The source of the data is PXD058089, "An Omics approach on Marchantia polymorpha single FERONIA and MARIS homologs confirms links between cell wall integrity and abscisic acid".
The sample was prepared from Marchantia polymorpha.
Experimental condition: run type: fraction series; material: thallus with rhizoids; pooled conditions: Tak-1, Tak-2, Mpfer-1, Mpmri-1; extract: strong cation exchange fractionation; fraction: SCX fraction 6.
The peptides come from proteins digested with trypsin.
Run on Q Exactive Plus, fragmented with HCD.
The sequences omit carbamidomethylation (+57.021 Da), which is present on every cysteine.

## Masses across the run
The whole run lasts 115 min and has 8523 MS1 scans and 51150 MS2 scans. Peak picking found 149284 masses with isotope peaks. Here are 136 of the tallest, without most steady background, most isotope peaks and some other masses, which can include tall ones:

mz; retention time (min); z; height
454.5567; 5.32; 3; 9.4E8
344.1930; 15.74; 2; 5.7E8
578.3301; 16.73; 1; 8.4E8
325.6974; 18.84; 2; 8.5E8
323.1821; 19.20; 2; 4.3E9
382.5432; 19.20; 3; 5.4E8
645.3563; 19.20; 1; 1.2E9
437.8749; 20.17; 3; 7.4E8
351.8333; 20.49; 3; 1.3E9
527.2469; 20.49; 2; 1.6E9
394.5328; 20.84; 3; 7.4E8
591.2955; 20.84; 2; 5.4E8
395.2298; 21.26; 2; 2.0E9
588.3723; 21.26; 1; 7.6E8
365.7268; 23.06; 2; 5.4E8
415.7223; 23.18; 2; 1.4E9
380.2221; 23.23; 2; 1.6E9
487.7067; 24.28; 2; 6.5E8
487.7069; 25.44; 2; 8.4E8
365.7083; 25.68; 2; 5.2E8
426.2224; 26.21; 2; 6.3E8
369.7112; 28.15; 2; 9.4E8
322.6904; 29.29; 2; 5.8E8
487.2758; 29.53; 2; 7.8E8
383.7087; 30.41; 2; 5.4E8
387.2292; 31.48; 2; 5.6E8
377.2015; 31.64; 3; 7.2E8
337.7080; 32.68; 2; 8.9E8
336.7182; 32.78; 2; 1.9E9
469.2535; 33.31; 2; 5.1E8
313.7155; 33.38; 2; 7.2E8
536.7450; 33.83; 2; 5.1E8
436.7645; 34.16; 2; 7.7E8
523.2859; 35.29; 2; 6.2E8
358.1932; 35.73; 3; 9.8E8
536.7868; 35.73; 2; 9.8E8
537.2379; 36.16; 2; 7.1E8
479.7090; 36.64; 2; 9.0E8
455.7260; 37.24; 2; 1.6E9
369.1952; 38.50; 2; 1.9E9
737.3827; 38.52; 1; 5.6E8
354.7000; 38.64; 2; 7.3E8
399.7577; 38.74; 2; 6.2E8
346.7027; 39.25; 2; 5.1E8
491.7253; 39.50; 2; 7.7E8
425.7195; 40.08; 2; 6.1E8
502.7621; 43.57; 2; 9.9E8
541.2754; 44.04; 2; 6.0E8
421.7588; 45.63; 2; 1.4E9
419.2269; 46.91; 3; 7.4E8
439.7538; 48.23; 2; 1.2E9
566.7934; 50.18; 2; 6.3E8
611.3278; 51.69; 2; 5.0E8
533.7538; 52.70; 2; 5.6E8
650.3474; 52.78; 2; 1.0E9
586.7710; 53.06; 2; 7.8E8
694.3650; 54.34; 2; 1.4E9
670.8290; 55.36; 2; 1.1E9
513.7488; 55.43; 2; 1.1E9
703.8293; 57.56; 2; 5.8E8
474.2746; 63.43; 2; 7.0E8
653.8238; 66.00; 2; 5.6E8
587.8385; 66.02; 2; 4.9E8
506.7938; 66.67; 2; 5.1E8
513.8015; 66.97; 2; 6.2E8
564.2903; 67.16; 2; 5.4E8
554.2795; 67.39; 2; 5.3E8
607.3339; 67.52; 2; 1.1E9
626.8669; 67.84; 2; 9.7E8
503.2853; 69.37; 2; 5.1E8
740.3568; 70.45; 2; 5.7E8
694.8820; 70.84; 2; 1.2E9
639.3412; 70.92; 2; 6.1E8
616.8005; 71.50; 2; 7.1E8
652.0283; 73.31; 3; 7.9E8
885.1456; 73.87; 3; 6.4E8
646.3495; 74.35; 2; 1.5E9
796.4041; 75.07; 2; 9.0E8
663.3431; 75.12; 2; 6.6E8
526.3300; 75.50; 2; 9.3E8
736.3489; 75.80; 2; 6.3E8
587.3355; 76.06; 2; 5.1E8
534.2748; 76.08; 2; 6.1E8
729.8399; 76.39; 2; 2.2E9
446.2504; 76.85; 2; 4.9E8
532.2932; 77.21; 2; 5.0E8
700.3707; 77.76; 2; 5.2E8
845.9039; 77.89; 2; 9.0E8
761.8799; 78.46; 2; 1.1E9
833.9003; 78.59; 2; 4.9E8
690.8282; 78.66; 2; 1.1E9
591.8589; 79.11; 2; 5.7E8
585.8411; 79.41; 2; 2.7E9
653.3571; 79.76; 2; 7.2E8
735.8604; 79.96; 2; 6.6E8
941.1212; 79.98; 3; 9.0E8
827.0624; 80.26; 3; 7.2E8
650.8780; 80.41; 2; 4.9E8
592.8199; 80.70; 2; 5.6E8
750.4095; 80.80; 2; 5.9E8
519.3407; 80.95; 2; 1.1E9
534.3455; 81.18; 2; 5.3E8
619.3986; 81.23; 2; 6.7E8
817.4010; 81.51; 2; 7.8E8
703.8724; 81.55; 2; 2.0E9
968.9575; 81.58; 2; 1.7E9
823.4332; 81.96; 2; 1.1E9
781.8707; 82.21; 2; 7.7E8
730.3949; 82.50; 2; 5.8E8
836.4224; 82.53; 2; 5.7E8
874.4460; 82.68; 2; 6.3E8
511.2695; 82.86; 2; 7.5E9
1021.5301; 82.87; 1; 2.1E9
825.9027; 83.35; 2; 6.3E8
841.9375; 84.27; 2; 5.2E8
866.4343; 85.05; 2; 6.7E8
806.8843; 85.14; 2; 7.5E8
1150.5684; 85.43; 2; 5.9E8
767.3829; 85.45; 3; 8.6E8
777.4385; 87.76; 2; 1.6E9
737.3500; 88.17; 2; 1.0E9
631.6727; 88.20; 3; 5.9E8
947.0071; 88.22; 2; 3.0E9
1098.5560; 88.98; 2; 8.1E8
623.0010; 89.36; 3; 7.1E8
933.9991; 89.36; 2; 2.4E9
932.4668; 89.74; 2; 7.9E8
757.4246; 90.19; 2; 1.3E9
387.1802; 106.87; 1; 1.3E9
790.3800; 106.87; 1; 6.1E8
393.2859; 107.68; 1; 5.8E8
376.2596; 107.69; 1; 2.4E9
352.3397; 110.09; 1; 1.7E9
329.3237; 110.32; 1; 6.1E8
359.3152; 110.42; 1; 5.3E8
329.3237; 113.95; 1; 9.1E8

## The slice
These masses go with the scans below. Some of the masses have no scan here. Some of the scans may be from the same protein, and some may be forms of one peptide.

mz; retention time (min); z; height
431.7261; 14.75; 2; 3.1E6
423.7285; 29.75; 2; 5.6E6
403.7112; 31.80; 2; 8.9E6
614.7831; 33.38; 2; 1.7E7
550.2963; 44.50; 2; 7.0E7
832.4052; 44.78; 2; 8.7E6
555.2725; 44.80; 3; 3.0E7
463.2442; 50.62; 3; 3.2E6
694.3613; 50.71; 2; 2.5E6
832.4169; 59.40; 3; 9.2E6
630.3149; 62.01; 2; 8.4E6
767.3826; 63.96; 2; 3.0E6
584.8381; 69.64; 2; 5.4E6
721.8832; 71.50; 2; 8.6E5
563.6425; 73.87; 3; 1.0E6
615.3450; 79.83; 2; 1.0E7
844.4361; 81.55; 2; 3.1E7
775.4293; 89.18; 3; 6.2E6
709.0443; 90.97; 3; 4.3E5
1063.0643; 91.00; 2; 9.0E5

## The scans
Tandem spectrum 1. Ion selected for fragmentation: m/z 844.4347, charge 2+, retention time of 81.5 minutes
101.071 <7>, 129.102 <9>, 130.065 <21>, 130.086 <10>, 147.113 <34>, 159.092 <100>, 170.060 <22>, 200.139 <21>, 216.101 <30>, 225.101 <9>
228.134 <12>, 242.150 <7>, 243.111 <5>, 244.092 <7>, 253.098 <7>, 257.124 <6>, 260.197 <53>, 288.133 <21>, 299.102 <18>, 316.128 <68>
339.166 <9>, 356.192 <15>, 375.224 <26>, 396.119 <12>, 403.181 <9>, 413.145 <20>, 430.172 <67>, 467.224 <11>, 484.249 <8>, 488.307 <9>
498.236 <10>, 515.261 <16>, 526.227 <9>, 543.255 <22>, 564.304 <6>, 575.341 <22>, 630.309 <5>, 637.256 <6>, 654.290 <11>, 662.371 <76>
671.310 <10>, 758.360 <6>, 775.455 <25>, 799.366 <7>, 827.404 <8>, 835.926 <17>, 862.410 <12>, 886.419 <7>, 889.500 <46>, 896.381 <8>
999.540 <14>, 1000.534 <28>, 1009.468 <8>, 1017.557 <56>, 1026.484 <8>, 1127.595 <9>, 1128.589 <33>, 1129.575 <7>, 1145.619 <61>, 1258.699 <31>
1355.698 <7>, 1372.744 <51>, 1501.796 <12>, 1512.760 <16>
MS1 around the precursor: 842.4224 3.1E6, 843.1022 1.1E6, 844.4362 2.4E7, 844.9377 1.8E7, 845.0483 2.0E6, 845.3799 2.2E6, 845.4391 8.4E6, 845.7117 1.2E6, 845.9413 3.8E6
Peak assignments: 101.071 immonium Q | 129.102 y1-H2O | 130.086 y1-NH3 | 147.113 y1 | 159.092 immonium W | 200.139 int. NL-CO | 228.134 int. NL | 242.150 int. LQ | 243.111 int. QN | 244.092 int. EN | 257.124 int. QQ | 260.197 y2 | 288.133 a2 | 316.128 b2 | 356.192 int. NLQ | 375.224 y3 | 403.181 int. SSLD | 413.145 b3-NH3 | 430.172 b3 | 484.249 int. NLQQ | 488.307 y4 | 515.261 a4 | 526.227 b4-NH3 | 543.255 b4 | 564.304 y10-H2O^2 | 575.341 y5 | 654.290 b5-NH3 | 662.371 y6 | 671.310 b5 | 775.455 y7 | 799.366 b6 | 835.926 prec-NH3^2 | 889.500 y8 | 896.381 b7-NH3 | 999.540 y9-H2O | 1000.534 y9-NH3 | 1009.468 b8-NH3 | 1017.557 y9 | 1127.595 y10-H2O | 1128.589 y10-NH3 | 1145.619 y10 | 1258.699 y11 | 1372.744 y12 | 1501.796 y13
Leading candidate: WENLQQNISSLDIK
Probability: 99%
Source protein: NADP-dependent oxidoreductase domain-containing protein (AXG93_2891s1570, A0A176WPC2)

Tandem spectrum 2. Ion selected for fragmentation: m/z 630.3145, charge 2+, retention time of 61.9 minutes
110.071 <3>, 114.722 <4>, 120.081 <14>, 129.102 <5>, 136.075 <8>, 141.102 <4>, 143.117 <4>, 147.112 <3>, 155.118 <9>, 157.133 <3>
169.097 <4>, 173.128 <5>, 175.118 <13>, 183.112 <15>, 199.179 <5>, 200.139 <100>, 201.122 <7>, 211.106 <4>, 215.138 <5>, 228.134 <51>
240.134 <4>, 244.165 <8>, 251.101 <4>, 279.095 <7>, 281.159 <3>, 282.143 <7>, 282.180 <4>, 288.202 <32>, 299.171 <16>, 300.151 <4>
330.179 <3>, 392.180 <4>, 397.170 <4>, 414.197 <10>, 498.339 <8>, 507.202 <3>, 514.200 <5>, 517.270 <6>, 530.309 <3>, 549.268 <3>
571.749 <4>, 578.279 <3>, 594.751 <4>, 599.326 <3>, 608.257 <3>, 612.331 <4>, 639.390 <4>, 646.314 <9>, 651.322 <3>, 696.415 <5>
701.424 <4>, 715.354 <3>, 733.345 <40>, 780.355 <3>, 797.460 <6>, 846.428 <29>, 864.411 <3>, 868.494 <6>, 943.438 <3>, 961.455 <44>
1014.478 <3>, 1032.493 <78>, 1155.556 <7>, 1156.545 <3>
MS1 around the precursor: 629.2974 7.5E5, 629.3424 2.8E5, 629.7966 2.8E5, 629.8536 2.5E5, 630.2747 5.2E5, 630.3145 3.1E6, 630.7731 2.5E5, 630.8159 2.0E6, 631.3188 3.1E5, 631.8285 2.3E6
Peak assignments: 173.128 int. LS-CO | 175.118 y1 | 183.112 int. LS-H2O | 200.139 a2 | 201.122 int. LS | 211.106 b2-NH3 | 228.134 b2 | 281.159 b3-H2O | 282.143 b3-NH3 | 288.202 y2 | 299.171 b3 | 397.170 b4-NH3 | 414.197 b4 | 517.270 y4 | 646.314 y5 | 733.345 y6 | 846.428 y7 | 943.438 y8-H2O | 961.455 y8 | 1014.478 y9-H2O | 1032.493 y9
Leading candidate: NLADLSENDIR
Probability: 99%
Source protein: NADP-dependent oxidoreductase domain-containing protein (AXG93_2891s1570, A0A176WPC2)

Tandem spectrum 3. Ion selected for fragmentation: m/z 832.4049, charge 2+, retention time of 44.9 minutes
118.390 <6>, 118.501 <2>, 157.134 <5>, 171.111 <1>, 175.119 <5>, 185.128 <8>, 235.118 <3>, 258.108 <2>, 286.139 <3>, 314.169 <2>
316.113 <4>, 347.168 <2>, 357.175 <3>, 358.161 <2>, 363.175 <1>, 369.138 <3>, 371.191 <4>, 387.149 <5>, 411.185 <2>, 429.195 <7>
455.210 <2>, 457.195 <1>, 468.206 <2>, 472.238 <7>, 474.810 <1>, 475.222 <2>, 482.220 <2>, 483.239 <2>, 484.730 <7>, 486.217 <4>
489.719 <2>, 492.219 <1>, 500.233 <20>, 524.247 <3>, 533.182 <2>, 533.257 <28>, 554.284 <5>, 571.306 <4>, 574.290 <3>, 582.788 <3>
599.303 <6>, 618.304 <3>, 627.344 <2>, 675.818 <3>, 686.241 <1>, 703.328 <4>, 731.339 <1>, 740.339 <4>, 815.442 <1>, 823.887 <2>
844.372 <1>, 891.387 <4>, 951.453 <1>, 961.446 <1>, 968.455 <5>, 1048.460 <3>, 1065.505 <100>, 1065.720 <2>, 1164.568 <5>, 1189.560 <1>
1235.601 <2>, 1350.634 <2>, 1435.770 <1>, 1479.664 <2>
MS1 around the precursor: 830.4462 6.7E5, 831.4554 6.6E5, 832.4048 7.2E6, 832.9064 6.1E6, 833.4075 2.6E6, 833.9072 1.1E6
Peak assignments: 157.134 a2 | 171.111 int. AV | 175.119 y1 | 185.128 b2 | 235.118 int. PH | 258.108 int. QE | 286.139 int. DAV | 314.169 b3 | 316.113 int. EDA | 347.168 y3 | 357.175 int. QEV | 358.161 int. LED | 363.175 int. PHQ | 411.185 b4-H2O | 429.195 b4 | 472.238 b9-H2O^2 | 475.222 y4 | 482.220 b5-H2O | 484.730 y8^2 | 492.219 int. PHQE | 500.233 b5 | 524.247 y9-H2O^2 | 533.257 y9^2 | 571.306 a6 | 574.290 y5 | 582.788 y10^2 | 599.303 b6 | 618.304 y11^2 | 675.818 y12^2 | 703.328 y6 | 731.339 y13-H2O^2 | 740.339 y13^2 | 823.887 prec-NH3^2 | 968.455 y8 | 1048.460 y9-NH3 | 1065.505 y9 | 1164.568 y10 | 1189.560 b11 | 1235.601 y11 | 1350.634 y12 | 1479.664 y13
Leading candidate: ALEDAVPHQEVQGDR
Probability: 99%
Source protein: NADP-dependent oxidoreductase domain-containing protein (AXG93_2891s1570, A0A176WPC2)

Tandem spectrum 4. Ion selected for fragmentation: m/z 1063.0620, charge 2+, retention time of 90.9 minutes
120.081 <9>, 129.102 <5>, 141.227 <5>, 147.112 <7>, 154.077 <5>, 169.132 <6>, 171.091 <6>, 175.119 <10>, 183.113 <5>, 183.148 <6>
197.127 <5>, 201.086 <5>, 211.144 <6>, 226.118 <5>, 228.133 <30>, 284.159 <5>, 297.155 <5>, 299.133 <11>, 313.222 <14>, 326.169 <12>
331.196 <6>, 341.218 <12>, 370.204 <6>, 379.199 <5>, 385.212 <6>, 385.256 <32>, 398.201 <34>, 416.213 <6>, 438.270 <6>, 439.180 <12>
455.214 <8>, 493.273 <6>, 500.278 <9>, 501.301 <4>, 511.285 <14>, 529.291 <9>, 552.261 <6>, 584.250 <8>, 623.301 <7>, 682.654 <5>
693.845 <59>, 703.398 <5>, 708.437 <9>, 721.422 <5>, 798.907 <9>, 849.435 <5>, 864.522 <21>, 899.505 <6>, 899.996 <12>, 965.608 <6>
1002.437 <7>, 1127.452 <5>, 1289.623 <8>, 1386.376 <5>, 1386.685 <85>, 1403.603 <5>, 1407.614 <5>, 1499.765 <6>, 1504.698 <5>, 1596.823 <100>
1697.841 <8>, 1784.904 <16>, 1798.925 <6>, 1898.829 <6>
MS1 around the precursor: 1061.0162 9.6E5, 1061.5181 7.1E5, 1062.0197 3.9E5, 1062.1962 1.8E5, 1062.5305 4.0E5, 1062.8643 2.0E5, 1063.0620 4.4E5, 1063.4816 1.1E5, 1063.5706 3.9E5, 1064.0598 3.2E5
Peak assignments: 120.081 immonium F | 175.119 y1 | 183.148 int. PL-CO | 211.144 int. PL | 228.133 b3 | 313.222 a4 | 326.169 int. DPL | 341.218 b4 | 385.256 y3 | 500.278 y4 | 501.301 a6 | 511.285 b6-H2O | 529.291 b6 | 693.845 y12^2 | 721.422 b8-H2O | 798.907 y14^2 | 849.435 y15^2 | 1289.623 y11 | 1386.685 y12 | 1499.765 y13 | 1596.823 y14 | 1697.841 y15 | 1784.904 y16
Leading candidate: AGVISTPLPPESTFLDDPLR
Probability: 99%
Source protein: Poly A polymerase head domain-containing protein (Mp_4g12610, A0AAF6B987)

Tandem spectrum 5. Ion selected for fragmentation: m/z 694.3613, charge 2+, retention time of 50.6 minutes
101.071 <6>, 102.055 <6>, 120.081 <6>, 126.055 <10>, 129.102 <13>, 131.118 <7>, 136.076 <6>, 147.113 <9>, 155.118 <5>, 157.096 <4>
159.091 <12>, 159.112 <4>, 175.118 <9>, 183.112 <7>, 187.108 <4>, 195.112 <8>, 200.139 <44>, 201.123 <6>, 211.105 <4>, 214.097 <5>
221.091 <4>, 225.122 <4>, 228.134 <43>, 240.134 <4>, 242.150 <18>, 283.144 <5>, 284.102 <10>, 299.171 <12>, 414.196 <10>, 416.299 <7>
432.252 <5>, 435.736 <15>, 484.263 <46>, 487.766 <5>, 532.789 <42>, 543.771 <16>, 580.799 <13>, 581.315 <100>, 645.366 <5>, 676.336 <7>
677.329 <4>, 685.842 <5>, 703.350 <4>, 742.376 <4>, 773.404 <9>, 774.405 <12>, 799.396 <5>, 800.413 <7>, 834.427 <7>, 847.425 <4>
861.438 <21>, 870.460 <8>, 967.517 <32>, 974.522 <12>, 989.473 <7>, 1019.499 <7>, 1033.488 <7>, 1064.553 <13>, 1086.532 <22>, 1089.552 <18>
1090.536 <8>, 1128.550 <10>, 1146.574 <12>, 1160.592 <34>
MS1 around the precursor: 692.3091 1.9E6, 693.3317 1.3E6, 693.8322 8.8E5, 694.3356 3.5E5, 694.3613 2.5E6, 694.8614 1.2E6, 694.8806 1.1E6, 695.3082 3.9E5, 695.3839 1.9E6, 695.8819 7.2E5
Relative to scan 2, the neutral mass is about 128.09 Da heavier. Recurring here: scan 2's b2, b3 and b4. Shifted by that mass: that scan's y2 to 416.299 (y3 here), y4 to 645.366 (y5 here), y5 to 774.405 (y6 here), y6 to 861.438 (y7 here), y7 to 974.522 (y8 here).
Peak assignments: 102.055 immonium E | 129.102 y1-H2O | 147.113 y1 | 200.139 a2 | 211.105 b2-NH3 | 228.134 b2 | 299.171 b3 | 414.196 b4 | 416.299 y3 | 487.766 y8^2 | 580.799 y10^2 | 645.366 y5 | 685.842 prec-NH3^2 | 774.405 y6 | 861.438 y7 | 974.522 y8 | 1089.552 y9 | 1160.592 y10
Leading candidate: NLADLSENDIRK
Probability: 99%
Source protein: NADP-dependent oxidoreductase domain-containing protein (AXG93_2891s1570, A0A176WPC2)

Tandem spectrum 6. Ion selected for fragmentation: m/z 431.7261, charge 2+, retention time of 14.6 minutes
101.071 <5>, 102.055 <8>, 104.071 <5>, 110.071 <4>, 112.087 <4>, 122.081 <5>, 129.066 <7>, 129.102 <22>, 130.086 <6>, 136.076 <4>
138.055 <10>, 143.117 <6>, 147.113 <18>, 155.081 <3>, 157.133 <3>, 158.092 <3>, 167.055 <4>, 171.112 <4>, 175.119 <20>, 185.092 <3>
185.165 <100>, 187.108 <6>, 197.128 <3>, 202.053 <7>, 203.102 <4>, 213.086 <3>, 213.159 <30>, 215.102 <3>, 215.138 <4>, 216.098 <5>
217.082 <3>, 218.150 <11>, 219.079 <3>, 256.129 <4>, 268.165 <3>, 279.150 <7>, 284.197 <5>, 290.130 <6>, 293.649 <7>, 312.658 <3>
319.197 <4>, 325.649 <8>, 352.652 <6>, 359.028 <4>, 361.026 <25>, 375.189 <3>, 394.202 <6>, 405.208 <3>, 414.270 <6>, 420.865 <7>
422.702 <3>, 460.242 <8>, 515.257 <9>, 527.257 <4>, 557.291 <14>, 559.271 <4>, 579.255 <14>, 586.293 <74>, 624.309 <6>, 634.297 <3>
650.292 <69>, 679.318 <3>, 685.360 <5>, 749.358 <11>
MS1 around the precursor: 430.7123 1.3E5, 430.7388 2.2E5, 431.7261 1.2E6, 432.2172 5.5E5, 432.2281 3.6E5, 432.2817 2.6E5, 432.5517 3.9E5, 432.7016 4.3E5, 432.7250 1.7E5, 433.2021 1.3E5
Peak assignments: 101.071 int. GA-CO | 102.055 immonium E | 112.087 immonium R-NH3 | 129.066 int. GA | 143.117 int. VA-CO | 158.092 y1-NH3 | 171.112 int. VA | 175.119 y1 | 185.165 a2 | 213.159 b2 | 219.079 int. AM(ox) | 284.197 b3 | 290.130 y5^2 | 293.649 y6-CH4SO^2 | 325.649 y6^2 | 515.257 y5-CH4SO | 579.255 y5 | 586.293 y6-CH4SO | 650.292 y6 | 685.360 y7-CH4SO | 749.358 y7
Leading candidate: LVAM(ox)GAER
Probability: 90%
Source protein: NADP-dependent oxidoreductase domain-containing protein (AXG93_2891s1570, A0A176WPC2)

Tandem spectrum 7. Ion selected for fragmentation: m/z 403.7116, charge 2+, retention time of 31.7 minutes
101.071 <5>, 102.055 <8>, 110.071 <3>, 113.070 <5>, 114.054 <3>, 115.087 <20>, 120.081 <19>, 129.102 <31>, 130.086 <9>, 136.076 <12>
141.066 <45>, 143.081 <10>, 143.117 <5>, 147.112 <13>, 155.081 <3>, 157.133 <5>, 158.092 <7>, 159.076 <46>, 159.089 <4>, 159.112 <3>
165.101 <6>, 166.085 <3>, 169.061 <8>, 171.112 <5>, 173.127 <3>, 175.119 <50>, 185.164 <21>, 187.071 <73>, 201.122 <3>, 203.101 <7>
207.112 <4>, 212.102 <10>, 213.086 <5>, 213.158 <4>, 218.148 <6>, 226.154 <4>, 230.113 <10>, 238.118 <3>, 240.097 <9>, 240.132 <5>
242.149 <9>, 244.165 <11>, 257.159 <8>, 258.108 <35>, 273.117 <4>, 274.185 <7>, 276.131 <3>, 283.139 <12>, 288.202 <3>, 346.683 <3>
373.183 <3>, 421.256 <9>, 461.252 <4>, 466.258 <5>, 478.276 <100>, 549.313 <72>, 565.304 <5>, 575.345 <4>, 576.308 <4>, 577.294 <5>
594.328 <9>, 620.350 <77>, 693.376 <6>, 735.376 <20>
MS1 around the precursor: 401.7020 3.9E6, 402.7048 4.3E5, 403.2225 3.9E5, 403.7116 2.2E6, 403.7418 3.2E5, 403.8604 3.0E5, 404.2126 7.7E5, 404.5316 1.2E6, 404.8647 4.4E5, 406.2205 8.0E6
Peak assignments: 115.087 int. AA-CO | 120.081 immonium F | 143.081 int. AA | 158.092 y1-NH3 | 159.076 a2 | 169.061 b2-H2O | 175.119 y1 | 187.071 b2 | 230.113 a3 | 240.097 b3-H2O | 257.159 y2-NH3 | 258.108 b3 | 274.185 y2 | 421.256 y3 | 461.252 y4-NH3 | 478.276 y4 | 549.313 y5 | 620.350 y6 | 735.376 y7
Leading candidate: ADAAGFVR
Probability: 99%
Source protein: Exocyst complex component Sec3 PIP2-binding N-terminal domain-containing protein (MARPO_0013s0072, A0A2R6XIA7)

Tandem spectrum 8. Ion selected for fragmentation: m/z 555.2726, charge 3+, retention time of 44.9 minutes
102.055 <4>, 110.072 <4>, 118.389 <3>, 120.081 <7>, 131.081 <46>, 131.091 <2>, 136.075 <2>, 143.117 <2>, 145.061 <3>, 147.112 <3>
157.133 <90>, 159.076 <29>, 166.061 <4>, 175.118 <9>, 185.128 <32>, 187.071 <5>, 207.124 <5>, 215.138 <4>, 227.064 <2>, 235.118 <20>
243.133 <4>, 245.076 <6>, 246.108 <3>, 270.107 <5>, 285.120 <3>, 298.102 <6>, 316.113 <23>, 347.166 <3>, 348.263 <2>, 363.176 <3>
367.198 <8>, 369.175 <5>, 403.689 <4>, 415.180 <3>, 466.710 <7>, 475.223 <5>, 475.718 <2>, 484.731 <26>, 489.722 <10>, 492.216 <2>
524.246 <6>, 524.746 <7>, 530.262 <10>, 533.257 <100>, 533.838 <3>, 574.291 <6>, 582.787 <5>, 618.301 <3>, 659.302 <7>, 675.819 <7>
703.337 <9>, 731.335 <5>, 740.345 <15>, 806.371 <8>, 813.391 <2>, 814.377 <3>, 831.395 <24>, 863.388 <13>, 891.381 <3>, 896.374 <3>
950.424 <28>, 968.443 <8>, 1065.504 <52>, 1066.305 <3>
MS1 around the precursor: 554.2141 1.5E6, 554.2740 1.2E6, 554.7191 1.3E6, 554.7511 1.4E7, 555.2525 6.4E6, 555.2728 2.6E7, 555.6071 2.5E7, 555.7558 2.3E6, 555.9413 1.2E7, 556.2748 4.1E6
Same neutral mass as scan 3, in a different charge state and at about the same time. Recurring here: scan 3's y8, y8^2, y9, y9^2, y10^2, y11^2, y12^2 and y13^2.
Peak assignments: 102.055 immonium E | 110.072 immonium H | 157.133 a2 | 175.118 y1 | 185.128 b2 | 187.071 int. DA | 207.124 int. PH-CO | 215.138 int. LE-CO | 227.064 int. ED-H2O | 235.118 int. PH | 243.133 int. LE | 245.076 int. ED | 298.102 int. EDA-H2O | 316.113 int. EDA | 347.166 y3 | 363.176 int. PHQ | 415.180 int. EDAV | 475.223 y4 | 475.718 y8-H2O^2 | 484.731 y8^2 | 492.216 int. PHQE | 524.246 y9-H2O^2 | 524.746 y9-NH3^2 | 533.257 y9^2 | 574.291 y5 | 582.787 y10^2 | 618.301 y11^2 | 675.819 y12^2 | 703.337 y6 | 731.335 y13-H2O^2 | 740.345 y13^2 | 813.391 y7-H2O | 814.377 y7-NH3 | 831.395 y7 | 968.443 y8 | 1065.504 y9
Leading candidate: ALEDAVPHQEVQGDR
Probability: 99%
Source protein: NADP-dependent oxidoreductase domain-containing protein (AXG93_2891s1570, A0A176WPC2)
Probably co-isolated: SASGFEYGYK [z=2] - 147.112 y1 | 159.076 b2 | 246.108 b3 | 367.198 y3 | 530.262 y4 | 659.302 y5 | 806.371 y6 | 863.388 y7 | 950.424 y8

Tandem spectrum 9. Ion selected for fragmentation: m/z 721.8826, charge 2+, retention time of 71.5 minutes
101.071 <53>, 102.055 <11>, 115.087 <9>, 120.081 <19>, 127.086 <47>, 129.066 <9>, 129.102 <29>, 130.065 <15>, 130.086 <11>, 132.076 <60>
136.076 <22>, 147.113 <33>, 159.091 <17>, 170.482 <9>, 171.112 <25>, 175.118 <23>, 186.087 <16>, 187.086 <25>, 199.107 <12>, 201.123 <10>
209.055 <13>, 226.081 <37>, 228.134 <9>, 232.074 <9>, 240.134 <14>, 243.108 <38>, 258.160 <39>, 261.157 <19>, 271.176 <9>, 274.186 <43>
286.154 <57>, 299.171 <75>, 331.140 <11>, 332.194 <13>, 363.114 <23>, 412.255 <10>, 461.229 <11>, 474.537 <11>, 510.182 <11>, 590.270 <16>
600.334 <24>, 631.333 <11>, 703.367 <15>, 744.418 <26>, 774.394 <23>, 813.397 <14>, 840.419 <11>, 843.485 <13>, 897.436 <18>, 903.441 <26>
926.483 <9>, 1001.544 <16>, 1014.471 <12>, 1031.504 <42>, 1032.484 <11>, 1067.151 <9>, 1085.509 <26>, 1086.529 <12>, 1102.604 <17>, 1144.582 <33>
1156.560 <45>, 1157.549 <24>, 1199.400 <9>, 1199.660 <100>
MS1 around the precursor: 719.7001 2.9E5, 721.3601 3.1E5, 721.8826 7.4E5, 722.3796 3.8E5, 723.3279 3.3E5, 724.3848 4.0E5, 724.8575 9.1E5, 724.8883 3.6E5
Peak assignments: none made
Leading candidate: none found

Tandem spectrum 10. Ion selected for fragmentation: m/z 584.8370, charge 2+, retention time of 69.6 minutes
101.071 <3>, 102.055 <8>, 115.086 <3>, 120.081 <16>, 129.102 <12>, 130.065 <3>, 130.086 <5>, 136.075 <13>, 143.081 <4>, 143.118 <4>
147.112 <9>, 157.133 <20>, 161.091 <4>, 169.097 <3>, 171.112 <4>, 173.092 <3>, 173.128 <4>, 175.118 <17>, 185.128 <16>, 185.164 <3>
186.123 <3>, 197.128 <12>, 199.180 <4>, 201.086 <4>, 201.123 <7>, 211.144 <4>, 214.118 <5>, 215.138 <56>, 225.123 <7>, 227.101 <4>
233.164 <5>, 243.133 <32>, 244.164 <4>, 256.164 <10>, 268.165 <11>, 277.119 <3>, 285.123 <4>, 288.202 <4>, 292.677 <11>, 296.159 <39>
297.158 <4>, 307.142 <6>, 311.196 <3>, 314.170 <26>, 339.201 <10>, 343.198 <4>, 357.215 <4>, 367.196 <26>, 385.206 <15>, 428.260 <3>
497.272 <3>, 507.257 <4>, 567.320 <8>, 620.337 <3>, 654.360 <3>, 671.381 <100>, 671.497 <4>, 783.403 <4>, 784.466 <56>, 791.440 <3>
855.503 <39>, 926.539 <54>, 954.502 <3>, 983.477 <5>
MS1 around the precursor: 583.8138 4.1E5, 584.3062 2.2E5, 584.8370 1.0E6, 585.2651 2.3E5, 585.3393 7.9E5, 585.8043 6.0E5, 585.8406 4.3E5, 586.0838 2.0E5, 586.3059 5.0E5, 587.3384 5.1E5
Peak assignments: 101.071 immonium Q | 102.055 a1 | 115.086 int. AA-CO | 143.081 int. AA | 157.133 int. LA-CO | 169.097 int. PA | 173.128 int. LS-CO | 175.118 y1 | 185.128 int. LA | 201.123 int. LS | 215.138 a2 | 225.123 b2-H2O | 243.133 b2 | 256.164 int. LAA | 288.202 y2 | 292.677 y5^2 | 296.159 b3-H2O | 314.170 b3 | 343.198 int. AALS | 357.215 a4 | 367.196 b4-H2O | 385.206 b4 | 654.360 y6-NH3 | 671.381 y6 | 784.466 y7 | 855.503 y8 | 926.539 y9
Leading candidate: ELAALSPAQLR
Probability: 99%
Source protein: Helicase ATP-binding domain-containing protein (AXG93_138s1260, A0A176VPE5)

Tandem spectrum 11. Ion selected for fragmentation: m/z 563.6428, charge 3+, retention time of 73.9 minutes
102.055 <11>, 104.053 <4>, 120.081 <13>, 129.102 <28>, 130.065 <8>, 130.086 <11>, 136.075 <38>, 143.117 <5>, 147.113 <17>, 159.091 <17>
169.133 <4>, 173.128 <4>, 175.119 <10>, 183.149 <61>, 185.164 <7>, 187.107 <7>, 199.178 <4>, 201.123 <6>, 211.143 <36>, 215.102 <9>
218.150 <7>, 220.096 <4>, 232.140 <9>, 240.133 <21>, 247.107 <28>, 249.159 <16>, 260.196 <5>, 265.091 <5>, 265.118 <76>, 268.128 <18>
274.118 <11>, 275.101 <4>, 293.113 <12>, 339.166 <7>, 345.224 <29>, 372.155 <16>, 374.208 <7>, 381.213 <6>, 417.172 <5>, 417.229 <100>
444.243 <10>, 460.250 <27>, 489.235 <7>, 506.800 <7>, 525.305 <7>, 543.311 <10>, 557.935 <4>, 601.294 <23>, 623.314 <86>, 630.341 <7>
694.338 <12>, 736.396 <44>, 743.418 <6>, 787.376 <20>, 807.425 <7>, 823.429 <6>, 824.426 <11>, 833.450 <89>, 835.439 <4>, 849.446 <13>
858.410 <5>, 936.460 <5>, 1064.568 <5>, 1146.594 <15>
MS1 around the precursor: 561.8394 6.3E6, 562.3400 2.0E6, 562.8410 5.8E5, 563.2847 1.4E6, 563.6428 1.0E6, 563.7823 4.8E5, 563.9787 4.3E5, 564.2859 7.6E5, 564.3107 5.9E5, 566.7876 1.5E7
Peak assignments: 102.055 immonium E | 104.053 immonium M | 129.102 y1-H2O | 130.086 y1-NH3 | 147.113 y1 | 187.107 a2 | 215.102 b2 | 260.196 y2 | 339.166 y6-NH3^2 | 444.243 b4 | 525.305 b5-H2O | 543.311 b5 | 630.341 y6-CH4SO | 694.338 y6 | 807.425 y7 | 936.460 y8 | 1146.594 y10
Leading candidate: VDTKVPIEITM(ox)GELK
Probability: 90%
Source protein: NADP-dependent oxidoreductase domain-containing protein (AXG93_2891s1570, A0A176WPC2)

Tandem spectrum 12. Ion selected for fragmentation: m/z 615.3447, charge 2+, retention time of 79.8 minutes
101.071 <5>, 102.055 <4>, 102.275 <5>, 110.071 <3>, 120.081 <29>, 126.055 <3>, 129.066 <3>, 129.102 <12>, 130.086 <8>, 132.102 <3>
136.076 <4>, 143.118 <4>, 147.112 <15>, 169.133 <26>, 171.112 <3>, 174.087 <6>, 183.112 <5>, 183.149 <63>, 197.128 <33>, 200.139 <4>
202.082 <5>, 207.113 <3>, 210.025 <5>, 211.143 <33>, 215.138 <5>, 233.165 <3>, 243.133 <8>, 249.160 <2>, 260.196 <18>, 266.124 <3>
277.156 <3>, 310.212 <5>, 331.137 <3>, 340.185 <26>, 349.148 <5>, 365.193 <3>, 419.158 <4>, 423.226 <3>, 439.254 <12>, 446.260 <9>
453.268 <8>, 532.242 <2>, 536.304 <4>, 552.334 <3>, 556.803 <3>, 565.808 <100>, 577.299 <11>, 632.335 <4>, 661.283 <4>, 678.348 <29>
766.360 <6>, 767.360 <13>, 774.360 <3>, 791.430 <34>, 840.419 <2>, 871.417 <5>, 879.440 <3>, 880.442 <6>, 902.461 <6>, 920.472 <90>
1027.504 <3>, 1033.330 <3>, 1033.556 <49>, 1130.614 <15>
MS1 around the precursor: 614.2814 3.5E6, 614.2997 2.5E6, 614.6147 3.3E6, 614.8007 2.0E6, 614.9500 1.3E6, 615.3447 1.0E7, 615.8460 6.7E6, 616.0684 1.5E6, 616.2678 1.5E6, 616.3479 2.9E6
Peak assignments: 102.055 immonium E | 129.102 y1-H2O | 130.086 y1-NH3 | 147.112 y1 | 169.133 a2 | 183.149 int. PI-CO | 197.128 b2 | 211.143 int. PI | 215.138 int. IT | 243.133 int. IE | 260.196 y2 | 310.212 b3 | 340.185 int. PIE | 419.158 int. TMGE | 439.254 b4 | 446.260 y4 | 453.268 int. PIEI | 552.334 b5 | 556.803 y10-H2O^2 | 565.808 y10^2 | 577.299 y5 | 678.348 y6 | 791.430 y7 | 902.461 y8-H2O | 920.472 y8 | 1033.556 y9 | 1130.614 y10
Leading candidate: VPIEITMGELK
Probability: 99%
Source protein: NADP-dependent oxidoreductase domain-containing protein (AXG93_2891s1570, A0A176WPC2)

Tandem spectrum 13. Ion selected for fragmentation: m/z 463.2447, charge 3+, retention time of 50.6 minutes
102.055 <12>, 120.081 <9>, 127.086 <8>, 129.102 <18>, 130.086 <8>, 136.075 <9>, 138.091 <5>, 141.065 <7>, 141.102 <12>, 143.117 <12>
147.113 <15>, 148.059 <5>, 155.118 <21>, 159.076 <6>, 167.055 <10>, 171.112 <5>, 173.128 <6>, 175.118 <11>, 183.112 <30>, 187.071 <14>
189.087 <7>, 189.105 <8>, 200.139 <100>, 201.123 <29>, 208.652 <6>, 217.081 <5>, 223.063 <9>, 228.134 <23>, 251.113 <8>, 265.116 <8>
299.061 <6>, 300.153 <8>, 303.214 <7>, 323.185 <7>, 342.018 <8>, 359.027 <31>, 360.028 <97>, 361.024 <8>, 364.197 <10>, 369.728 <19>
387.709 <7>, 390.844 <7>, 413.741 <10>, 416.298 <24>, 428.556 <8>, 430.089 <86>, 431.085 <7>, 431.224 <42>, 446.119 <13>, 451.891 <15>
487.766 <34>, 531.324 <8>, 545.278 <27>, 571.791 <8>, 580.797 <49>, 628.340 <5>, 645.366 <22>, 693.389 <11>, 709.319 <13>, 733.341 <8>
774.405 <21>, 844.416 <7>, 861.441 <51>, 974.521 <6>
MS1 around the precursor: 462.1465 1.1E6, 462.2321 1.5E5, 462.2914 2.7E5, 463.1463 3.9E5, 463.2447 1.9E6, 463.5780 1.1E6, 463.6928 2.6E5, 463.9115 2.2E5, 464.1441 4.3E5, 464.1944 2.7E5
Same neutral mass as scan 5, at another charge and at about the same time. Shared peaks include scan 5's y1, y3, y5, y6, y7, y8, y8^2 and y10^2.
Peak assignments: 102.055 immonium E | 129.102 y1-H2O | 130.086 y1-NH3 | 147.113 y1 | 159.076 int. AD-CO | 173.128 int. LS-CO | 183.112 int. LS-H2O | 187.071 int. AD | 189.087 int. SE-CO | 200.139 a2 | 201.123 int. LS | 208.652 y3^2 | 217.081 int. SE | 228.134 b2 | 300.153 int. LAD | 303.214 y2 | 323.185 y5^2 | 387.709 y6^2 | 416.298 y3 | 431.224 y7^2 | 487.766 y8^2 | 531.324 y4 | 545.278 y9^2 | 571.791 y10-H2O^2 | 580.797 y10^2 | 628.340 y5-NH3 | 645.366 y5 | 774.405 y6 | 844.416 y7-NH3 | 861.441 y7 | 974.521 y8
Leading candidate: NLADLSENDIRK
Probability: 99%
Source protein: NADP-dependent oxidoreductase domain-containing protein (AXG93_2891s1570, A0A176WPC2)

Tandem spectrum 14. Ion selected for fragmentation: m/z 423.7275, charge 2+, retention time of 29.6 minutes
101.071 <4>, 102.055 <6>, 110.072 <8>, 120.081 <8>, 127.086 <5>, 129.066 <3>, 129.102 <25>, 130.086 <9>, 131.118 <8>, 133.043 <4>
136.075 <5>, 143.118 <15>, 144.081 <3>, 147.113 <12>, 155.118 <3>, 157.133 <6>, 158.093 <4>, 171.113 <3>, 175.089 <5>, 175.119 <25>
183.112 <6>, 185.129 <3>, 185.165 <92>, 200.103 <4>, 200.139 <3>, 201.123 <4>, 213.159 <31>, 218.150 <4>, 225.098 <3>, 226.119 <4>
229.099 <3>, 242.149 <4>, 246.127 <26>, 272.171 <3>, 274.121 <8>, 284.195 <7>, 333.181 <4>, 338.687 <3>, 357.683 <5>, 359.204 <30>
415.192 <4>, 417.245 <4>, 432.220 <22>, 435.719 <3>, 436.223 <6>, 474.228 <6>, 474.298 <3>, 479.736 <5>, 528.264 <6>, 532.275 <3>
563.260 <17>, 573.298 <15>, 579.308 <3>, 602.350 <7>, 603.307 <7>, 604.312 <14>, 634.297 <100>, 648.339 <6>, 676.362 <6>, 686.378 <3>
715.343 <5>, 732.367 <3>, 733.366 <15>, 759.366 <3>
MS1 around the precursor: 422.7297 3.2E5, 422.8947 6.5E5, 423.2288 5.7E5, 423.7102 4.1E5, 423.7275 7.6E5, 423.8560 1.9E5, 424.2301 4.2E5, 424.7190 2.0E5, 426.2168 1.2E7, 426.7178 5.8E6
Relative to scan 6, this peptide measures about 16.00 Da lighter. Shared peaks include that scan's b2, b3 and y1. Shifted by that mass: scan 6's y5 to 563.260, y6 to 634.297, y7 to 733.366.
Peak assignments: 101.071 int. GA-CO | 102.055 immonium E | 129.066 int. GA | 143.118 int. VA-CO | 158.093 y1-NH3 | 171.113 int. VA | 175.119 y1 | 185.165 a2 | 213.159 b2 | 284.195 b3 | 415.192 y4-NH3 | 432.220 y4 | 563.260 y5 | 634.297 y6 | 733.366 y7
Leading candidate: LVAMGAER
Probability: 99%
Source protein: NADP-dependent oxidoreductase domain-containing protein (AXG93_2891s1570, A0A176WPC2)

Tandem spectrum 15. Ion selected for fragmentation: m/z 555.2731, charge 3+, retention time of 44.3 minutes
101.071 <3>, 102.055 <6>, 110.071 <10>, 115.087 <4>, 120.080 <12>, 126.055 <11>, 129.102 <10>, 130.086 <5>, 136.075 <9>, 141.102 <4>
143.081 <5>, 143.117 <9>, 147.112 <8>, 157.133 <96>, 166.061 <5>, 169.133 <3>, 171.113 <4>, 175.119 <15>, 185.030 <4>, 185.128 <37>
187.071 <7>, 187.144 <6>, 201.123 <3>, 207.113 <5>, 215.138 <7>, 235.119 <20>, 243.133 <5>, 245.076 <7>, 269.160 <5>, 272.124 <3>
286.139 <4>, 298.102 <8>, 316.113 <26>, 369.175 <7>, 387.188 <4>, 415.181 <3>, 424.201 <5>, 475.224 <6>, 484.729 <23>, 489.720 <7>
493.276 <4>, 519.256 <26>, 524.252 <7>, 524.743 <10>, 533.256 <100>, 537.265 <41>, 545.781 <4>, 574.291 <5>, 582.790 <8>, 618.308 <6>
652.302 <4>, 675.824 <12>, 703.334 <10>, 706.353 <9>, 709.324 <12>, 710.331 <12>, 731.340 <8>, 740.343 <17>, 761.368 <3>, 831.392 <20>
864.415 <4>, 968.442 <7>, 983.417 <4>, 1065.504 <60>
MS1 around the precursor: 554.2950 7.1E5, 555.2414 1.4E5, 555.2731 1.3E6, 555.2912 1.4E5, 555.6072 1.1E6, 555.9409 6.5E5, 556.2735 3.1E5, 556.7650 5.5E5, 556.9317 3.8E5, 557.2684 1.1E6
The same precursor as scan 8. The peaks in common include that scan's y8, y8^2, y9, y9^2, y10^2, y11^2, y12^2 and y13^2.
Peak assignments: 101.071 immonium Q | 102.055 immonium E | 110.071 immonium H | 143.117 int. AV-CO | 157.133 a2 | 171.113 int. AV | 175.119 y1 | 185.128 b2 | 187.071 int. DA | 215.138 int. LE-CO | 235.119 int. PH | 243.133 int. LE | 245.076 int. ED | 286.139 int. DAV | 298.102 int. EDA-H2O | 316.113 int. EDA | 415.181 int. EDAV | 475.224 y4 | 484.729 y8^2 | 524.252 y9-H2O^2 | 524.743 y9-NH3^2 | 533.256 y9^2 | 574.291 y5 | 582.790 y10^2 | 618.308 y11^2 | 675.824 y12^2 | 703.334 y6 | 731.340 y13-H2O^2 | 740.343 y13^2 | 831.392 y7 | 968.442 y8 | 1065.504 y9
Leading candidate: ALEDAVPHQEVQGDR
Probability: 99%
Source protein: NADP-dependent oxidoreductase domain-containing protein (AXG93_2891s1570, A0A176WPC2)

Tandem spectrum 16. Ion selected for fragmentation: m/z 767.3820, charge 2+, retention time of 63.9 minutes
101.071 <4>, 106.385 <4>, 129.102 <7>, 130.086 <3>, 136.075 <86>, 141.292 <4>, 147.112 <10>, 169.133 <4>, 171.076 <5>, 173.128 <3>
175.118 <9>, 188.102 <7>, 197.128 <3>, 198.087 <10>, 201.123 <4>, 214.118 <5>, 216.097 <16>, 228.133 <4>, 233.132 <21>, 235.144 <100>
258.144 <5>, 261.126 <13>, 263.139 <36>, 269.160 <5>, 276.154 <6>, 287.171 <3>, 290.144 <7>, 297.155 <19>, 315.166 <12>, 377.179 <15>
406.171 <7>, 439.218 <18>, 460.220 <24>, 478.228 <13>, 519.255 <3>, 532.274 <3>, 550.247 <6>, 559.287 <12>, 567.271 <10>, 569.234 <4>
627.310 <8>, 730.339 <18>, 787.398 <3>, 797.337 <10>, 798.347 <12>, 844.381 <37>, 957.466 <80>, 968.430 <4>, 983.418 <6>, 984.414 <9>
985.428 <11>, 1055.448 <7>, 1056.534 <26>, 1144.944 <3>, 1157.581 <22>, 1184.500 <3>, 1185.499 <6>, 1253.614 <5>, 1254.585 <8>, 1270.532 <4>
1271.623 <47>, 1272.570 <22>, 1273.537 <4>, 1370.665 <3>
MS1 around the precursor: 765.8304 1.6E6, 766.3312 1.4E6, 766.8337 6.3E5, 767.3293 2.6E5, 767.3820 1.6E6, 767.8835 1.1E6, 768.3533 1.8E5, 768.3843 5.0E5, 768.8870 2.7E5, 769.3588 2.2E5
Peak assignments: 101.071 immonium Q | 129.102 y1-H2O | 130.086 y1-NH3 | 136.075 immonium Y | 147.112 y1 | 173.128 int. TV-CO | 188.102 int. NT-CO | 198.087 int. NT-H2O | 201.123 int. TV | 214.118 int. VN | 216.097 int. NT | 228.133 int. IN | 235.144 a2 | 258.144 y2-H2O | 263.139 b2 | 276.154 y2 | 297.155 int. VNT-H2O | 315.166 int. VNT | 377.179 b3 | 406.171 int. NYQ | 439.218 y3 | 460.220 b4-H2O | 478.228 b4 | 519.255 int. INYQ | 550.247 y4-NH3 | 559.287 b5-H2O | 567.271 y4 | 569.234 int. NYQY | 627.310 y10-H2O^2 | 730.339 y5 | 787.398 b7-NH3 | 844.381 y6 | 957.466 y7 | 1056.534 y8 | 1157.581 y9 | 1253.614 y10-H2O | 1254.585 y10-NH3 | 1271.623 y10
Leading candidate: YVNTVINYQYEK
Probability: 99%
Source protein: Exocyst complex component Sec3 PIP2-binding N-terminal domain-containing protein (MARPO_0013s0072, A0A2R6XIA7)
Probably co-isolated: M(ox)LSEAWGYTADDR [z=2] - 175.118 y1 | 261.126 b2 | 290.144 y2 | 797.337 y7 | 983.418 y8 | 1055.448 b9 | 1270.532 y11

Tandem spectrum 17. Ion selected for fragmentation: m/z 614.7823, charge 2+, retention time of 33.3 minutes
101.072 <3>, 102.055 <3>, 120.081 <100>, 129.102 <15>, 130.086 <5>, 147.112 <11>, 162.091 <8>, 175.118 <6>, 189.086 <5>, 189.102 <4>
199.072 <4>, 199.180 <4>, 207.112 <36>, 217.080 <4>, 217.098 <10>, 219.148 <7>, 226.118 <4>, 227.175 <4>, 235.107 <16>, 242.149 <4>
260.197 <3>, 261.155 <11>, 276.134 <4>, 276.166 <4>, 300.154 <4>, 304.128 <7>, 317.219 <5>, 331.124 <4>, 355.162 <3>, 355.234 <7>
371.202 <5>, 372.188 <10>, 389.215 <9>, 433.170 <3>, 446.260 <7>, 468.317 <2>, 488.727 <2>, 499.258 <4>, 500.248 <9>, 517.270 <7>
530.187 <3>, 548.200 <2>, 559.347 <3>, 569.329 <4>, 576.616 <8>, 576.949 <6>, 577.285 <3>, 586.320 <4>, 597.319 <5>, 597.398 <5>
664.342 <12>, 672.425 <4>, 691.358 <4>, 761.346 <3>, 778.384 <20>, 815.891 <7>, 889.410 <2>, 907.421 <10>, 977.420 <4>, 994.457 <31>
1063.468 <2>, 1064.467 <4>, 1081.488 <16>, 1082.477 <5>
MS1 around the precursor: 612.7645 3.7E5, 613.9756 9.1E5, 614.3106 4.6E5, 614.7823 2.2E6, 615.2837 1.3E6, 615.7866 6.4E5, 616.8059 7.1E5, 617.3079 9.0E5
Peak assignments: 101.072 immonium Q | 102.055 immonium E | 120.081 immonium F | 129.102 y1-H2O | 130.086 y1-NH3 | 147.112 y1 | 189.086 int. SE-CO | 199.072 int. SE-H2O | 207.112 a2 | 217.080 int. SE | 217.098 b2-H2O | 235.107 b2 | 261.155 y2 | 276.134 int. FQ | 304.128 b3-H2O | 331.124 int. SEN | 371.202 y3-H2O | 372.188 y3-NH3 | 389.215 y3 | 433.170 b4-H2O | 488.727 y8-H2O^2 | 499.258 y4-H2O | 500.248 y4-NH3 | 517.270 y4 | 548.200 b5-NH3 | 664.342 y5 | 778.384 y6 | 889.410 y7-H2O | 907.421 y7 | 977.420 y8-NH3 | 994.457 y8 | 1063.468 y9-H2O | 1064.467 y9-NH3 | 1081.488 y9
Leading candidate: FSSENFQQNK
Probability: 99%
Source protein: NADP-dependent oxidoreductase domain-containing protein (AXG93_2891s1570, A0A176WPC2)

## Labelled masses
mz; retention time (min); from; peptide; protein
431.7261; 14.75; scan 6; LVAM(ox)GAER; NADP-dependent oxidoreductase domain-containing protein (A0A176WPC2)
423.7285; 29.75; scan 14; LVAMGAER; NADP-dependent oxidoreductase domain-containing protein (A0A176WPC2)
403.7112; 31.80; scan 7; ADAAGFVR; Exocyst complex component Sec3 PIP2-binding N-terminal domain-containing protein (A0A2R6XIA7)
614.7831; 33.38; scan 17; FSSENFQQNK; NADP-dependent oxidoreductase domain-containing protein (A0A176WPC2)
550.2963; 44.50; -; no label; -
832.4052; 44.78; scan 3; ALEDAVPHQEVQGDR; NADP-dependent oxidoreductase domain-containing protein (A0A176WPC2)
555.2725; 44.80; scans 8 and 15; ALEDAVPHQEVQGDR; NADP-dependent oxidoreductase domain-containing protein (A0A176WPC2)
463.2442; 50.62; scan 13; NLADLSENDIRK; NADP-dependent oxidoreductase domain-containing protein (A0A176WPC2)
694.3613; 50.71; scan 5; NLADLSENDIRK; NADP-dependent oxidoreductase domain-containing protein (A0A176WPC2)
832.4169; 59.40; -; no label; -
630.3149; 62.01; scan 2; NLADLSENDIR; NADP-dependent oxidoreductase domain-containing protein (A0A176WPC2)
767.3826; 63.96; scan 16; YVNTVINYQYEK; Exocyst complex component Sec3 PIP2-binding N-terminal domain-containing protein (A0A2R6XIA7)
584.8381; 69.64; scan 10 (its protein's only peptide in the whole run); ELAALSPAQLR; Helicase ATP-binding domain-containing protein (A0A176VPE5) (rests on one peptide)
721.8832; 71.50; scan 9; no label; -
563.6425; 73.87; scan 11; VDTKVPIEITM(ox)GELK; NADP-dependent oxidoreductase domain-containing protein (A0A176WPC2)
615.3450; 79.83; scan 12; VPIEITMGELK; NADP-dependent oxidoreductase domain-containing protein (A0A176WPC2)
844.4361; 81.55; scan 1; WENLQQNISSLDIK; NADP-dependent oxidoreductase domain-containing protein (A0A176WPC2)
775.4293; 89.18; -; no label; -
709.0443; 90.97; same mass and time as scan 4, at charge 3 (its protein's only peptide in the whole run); AGVISTPLPPESTFLDDPLR; Poly A polymerase head domain-containing protein (A0AAF6B987) (rests on one peptide)
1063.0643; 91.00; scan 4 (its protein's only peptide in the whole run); AGVISTPLPPESTFLDDPLR; Poly A polymerase head domain-containing protein (A0AAF6B987) (rests on one peptide)

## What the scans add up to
- Scans 1, 2, 3, 5, 6, 8, 11, 12, 13, 14, 15 and 17: 8 peptides of NADP-dependent oxidoreductase domain-containing protein (AXG93_2891s1570, A0A176WPC2). These scans cover residues 127-141, 215-226, 231-240, 246-253, 279-292 and 300-314 of its 338 residues.
- Scans 7 and 16: 2 peptides of Exocyst complex component Sec3 PIP2-binding N-terminal domain-containing protein (MARPO_0013s0072, A0A2R6XIA7). These scans cover residues 629-636 and 768-779 of its 887 residues.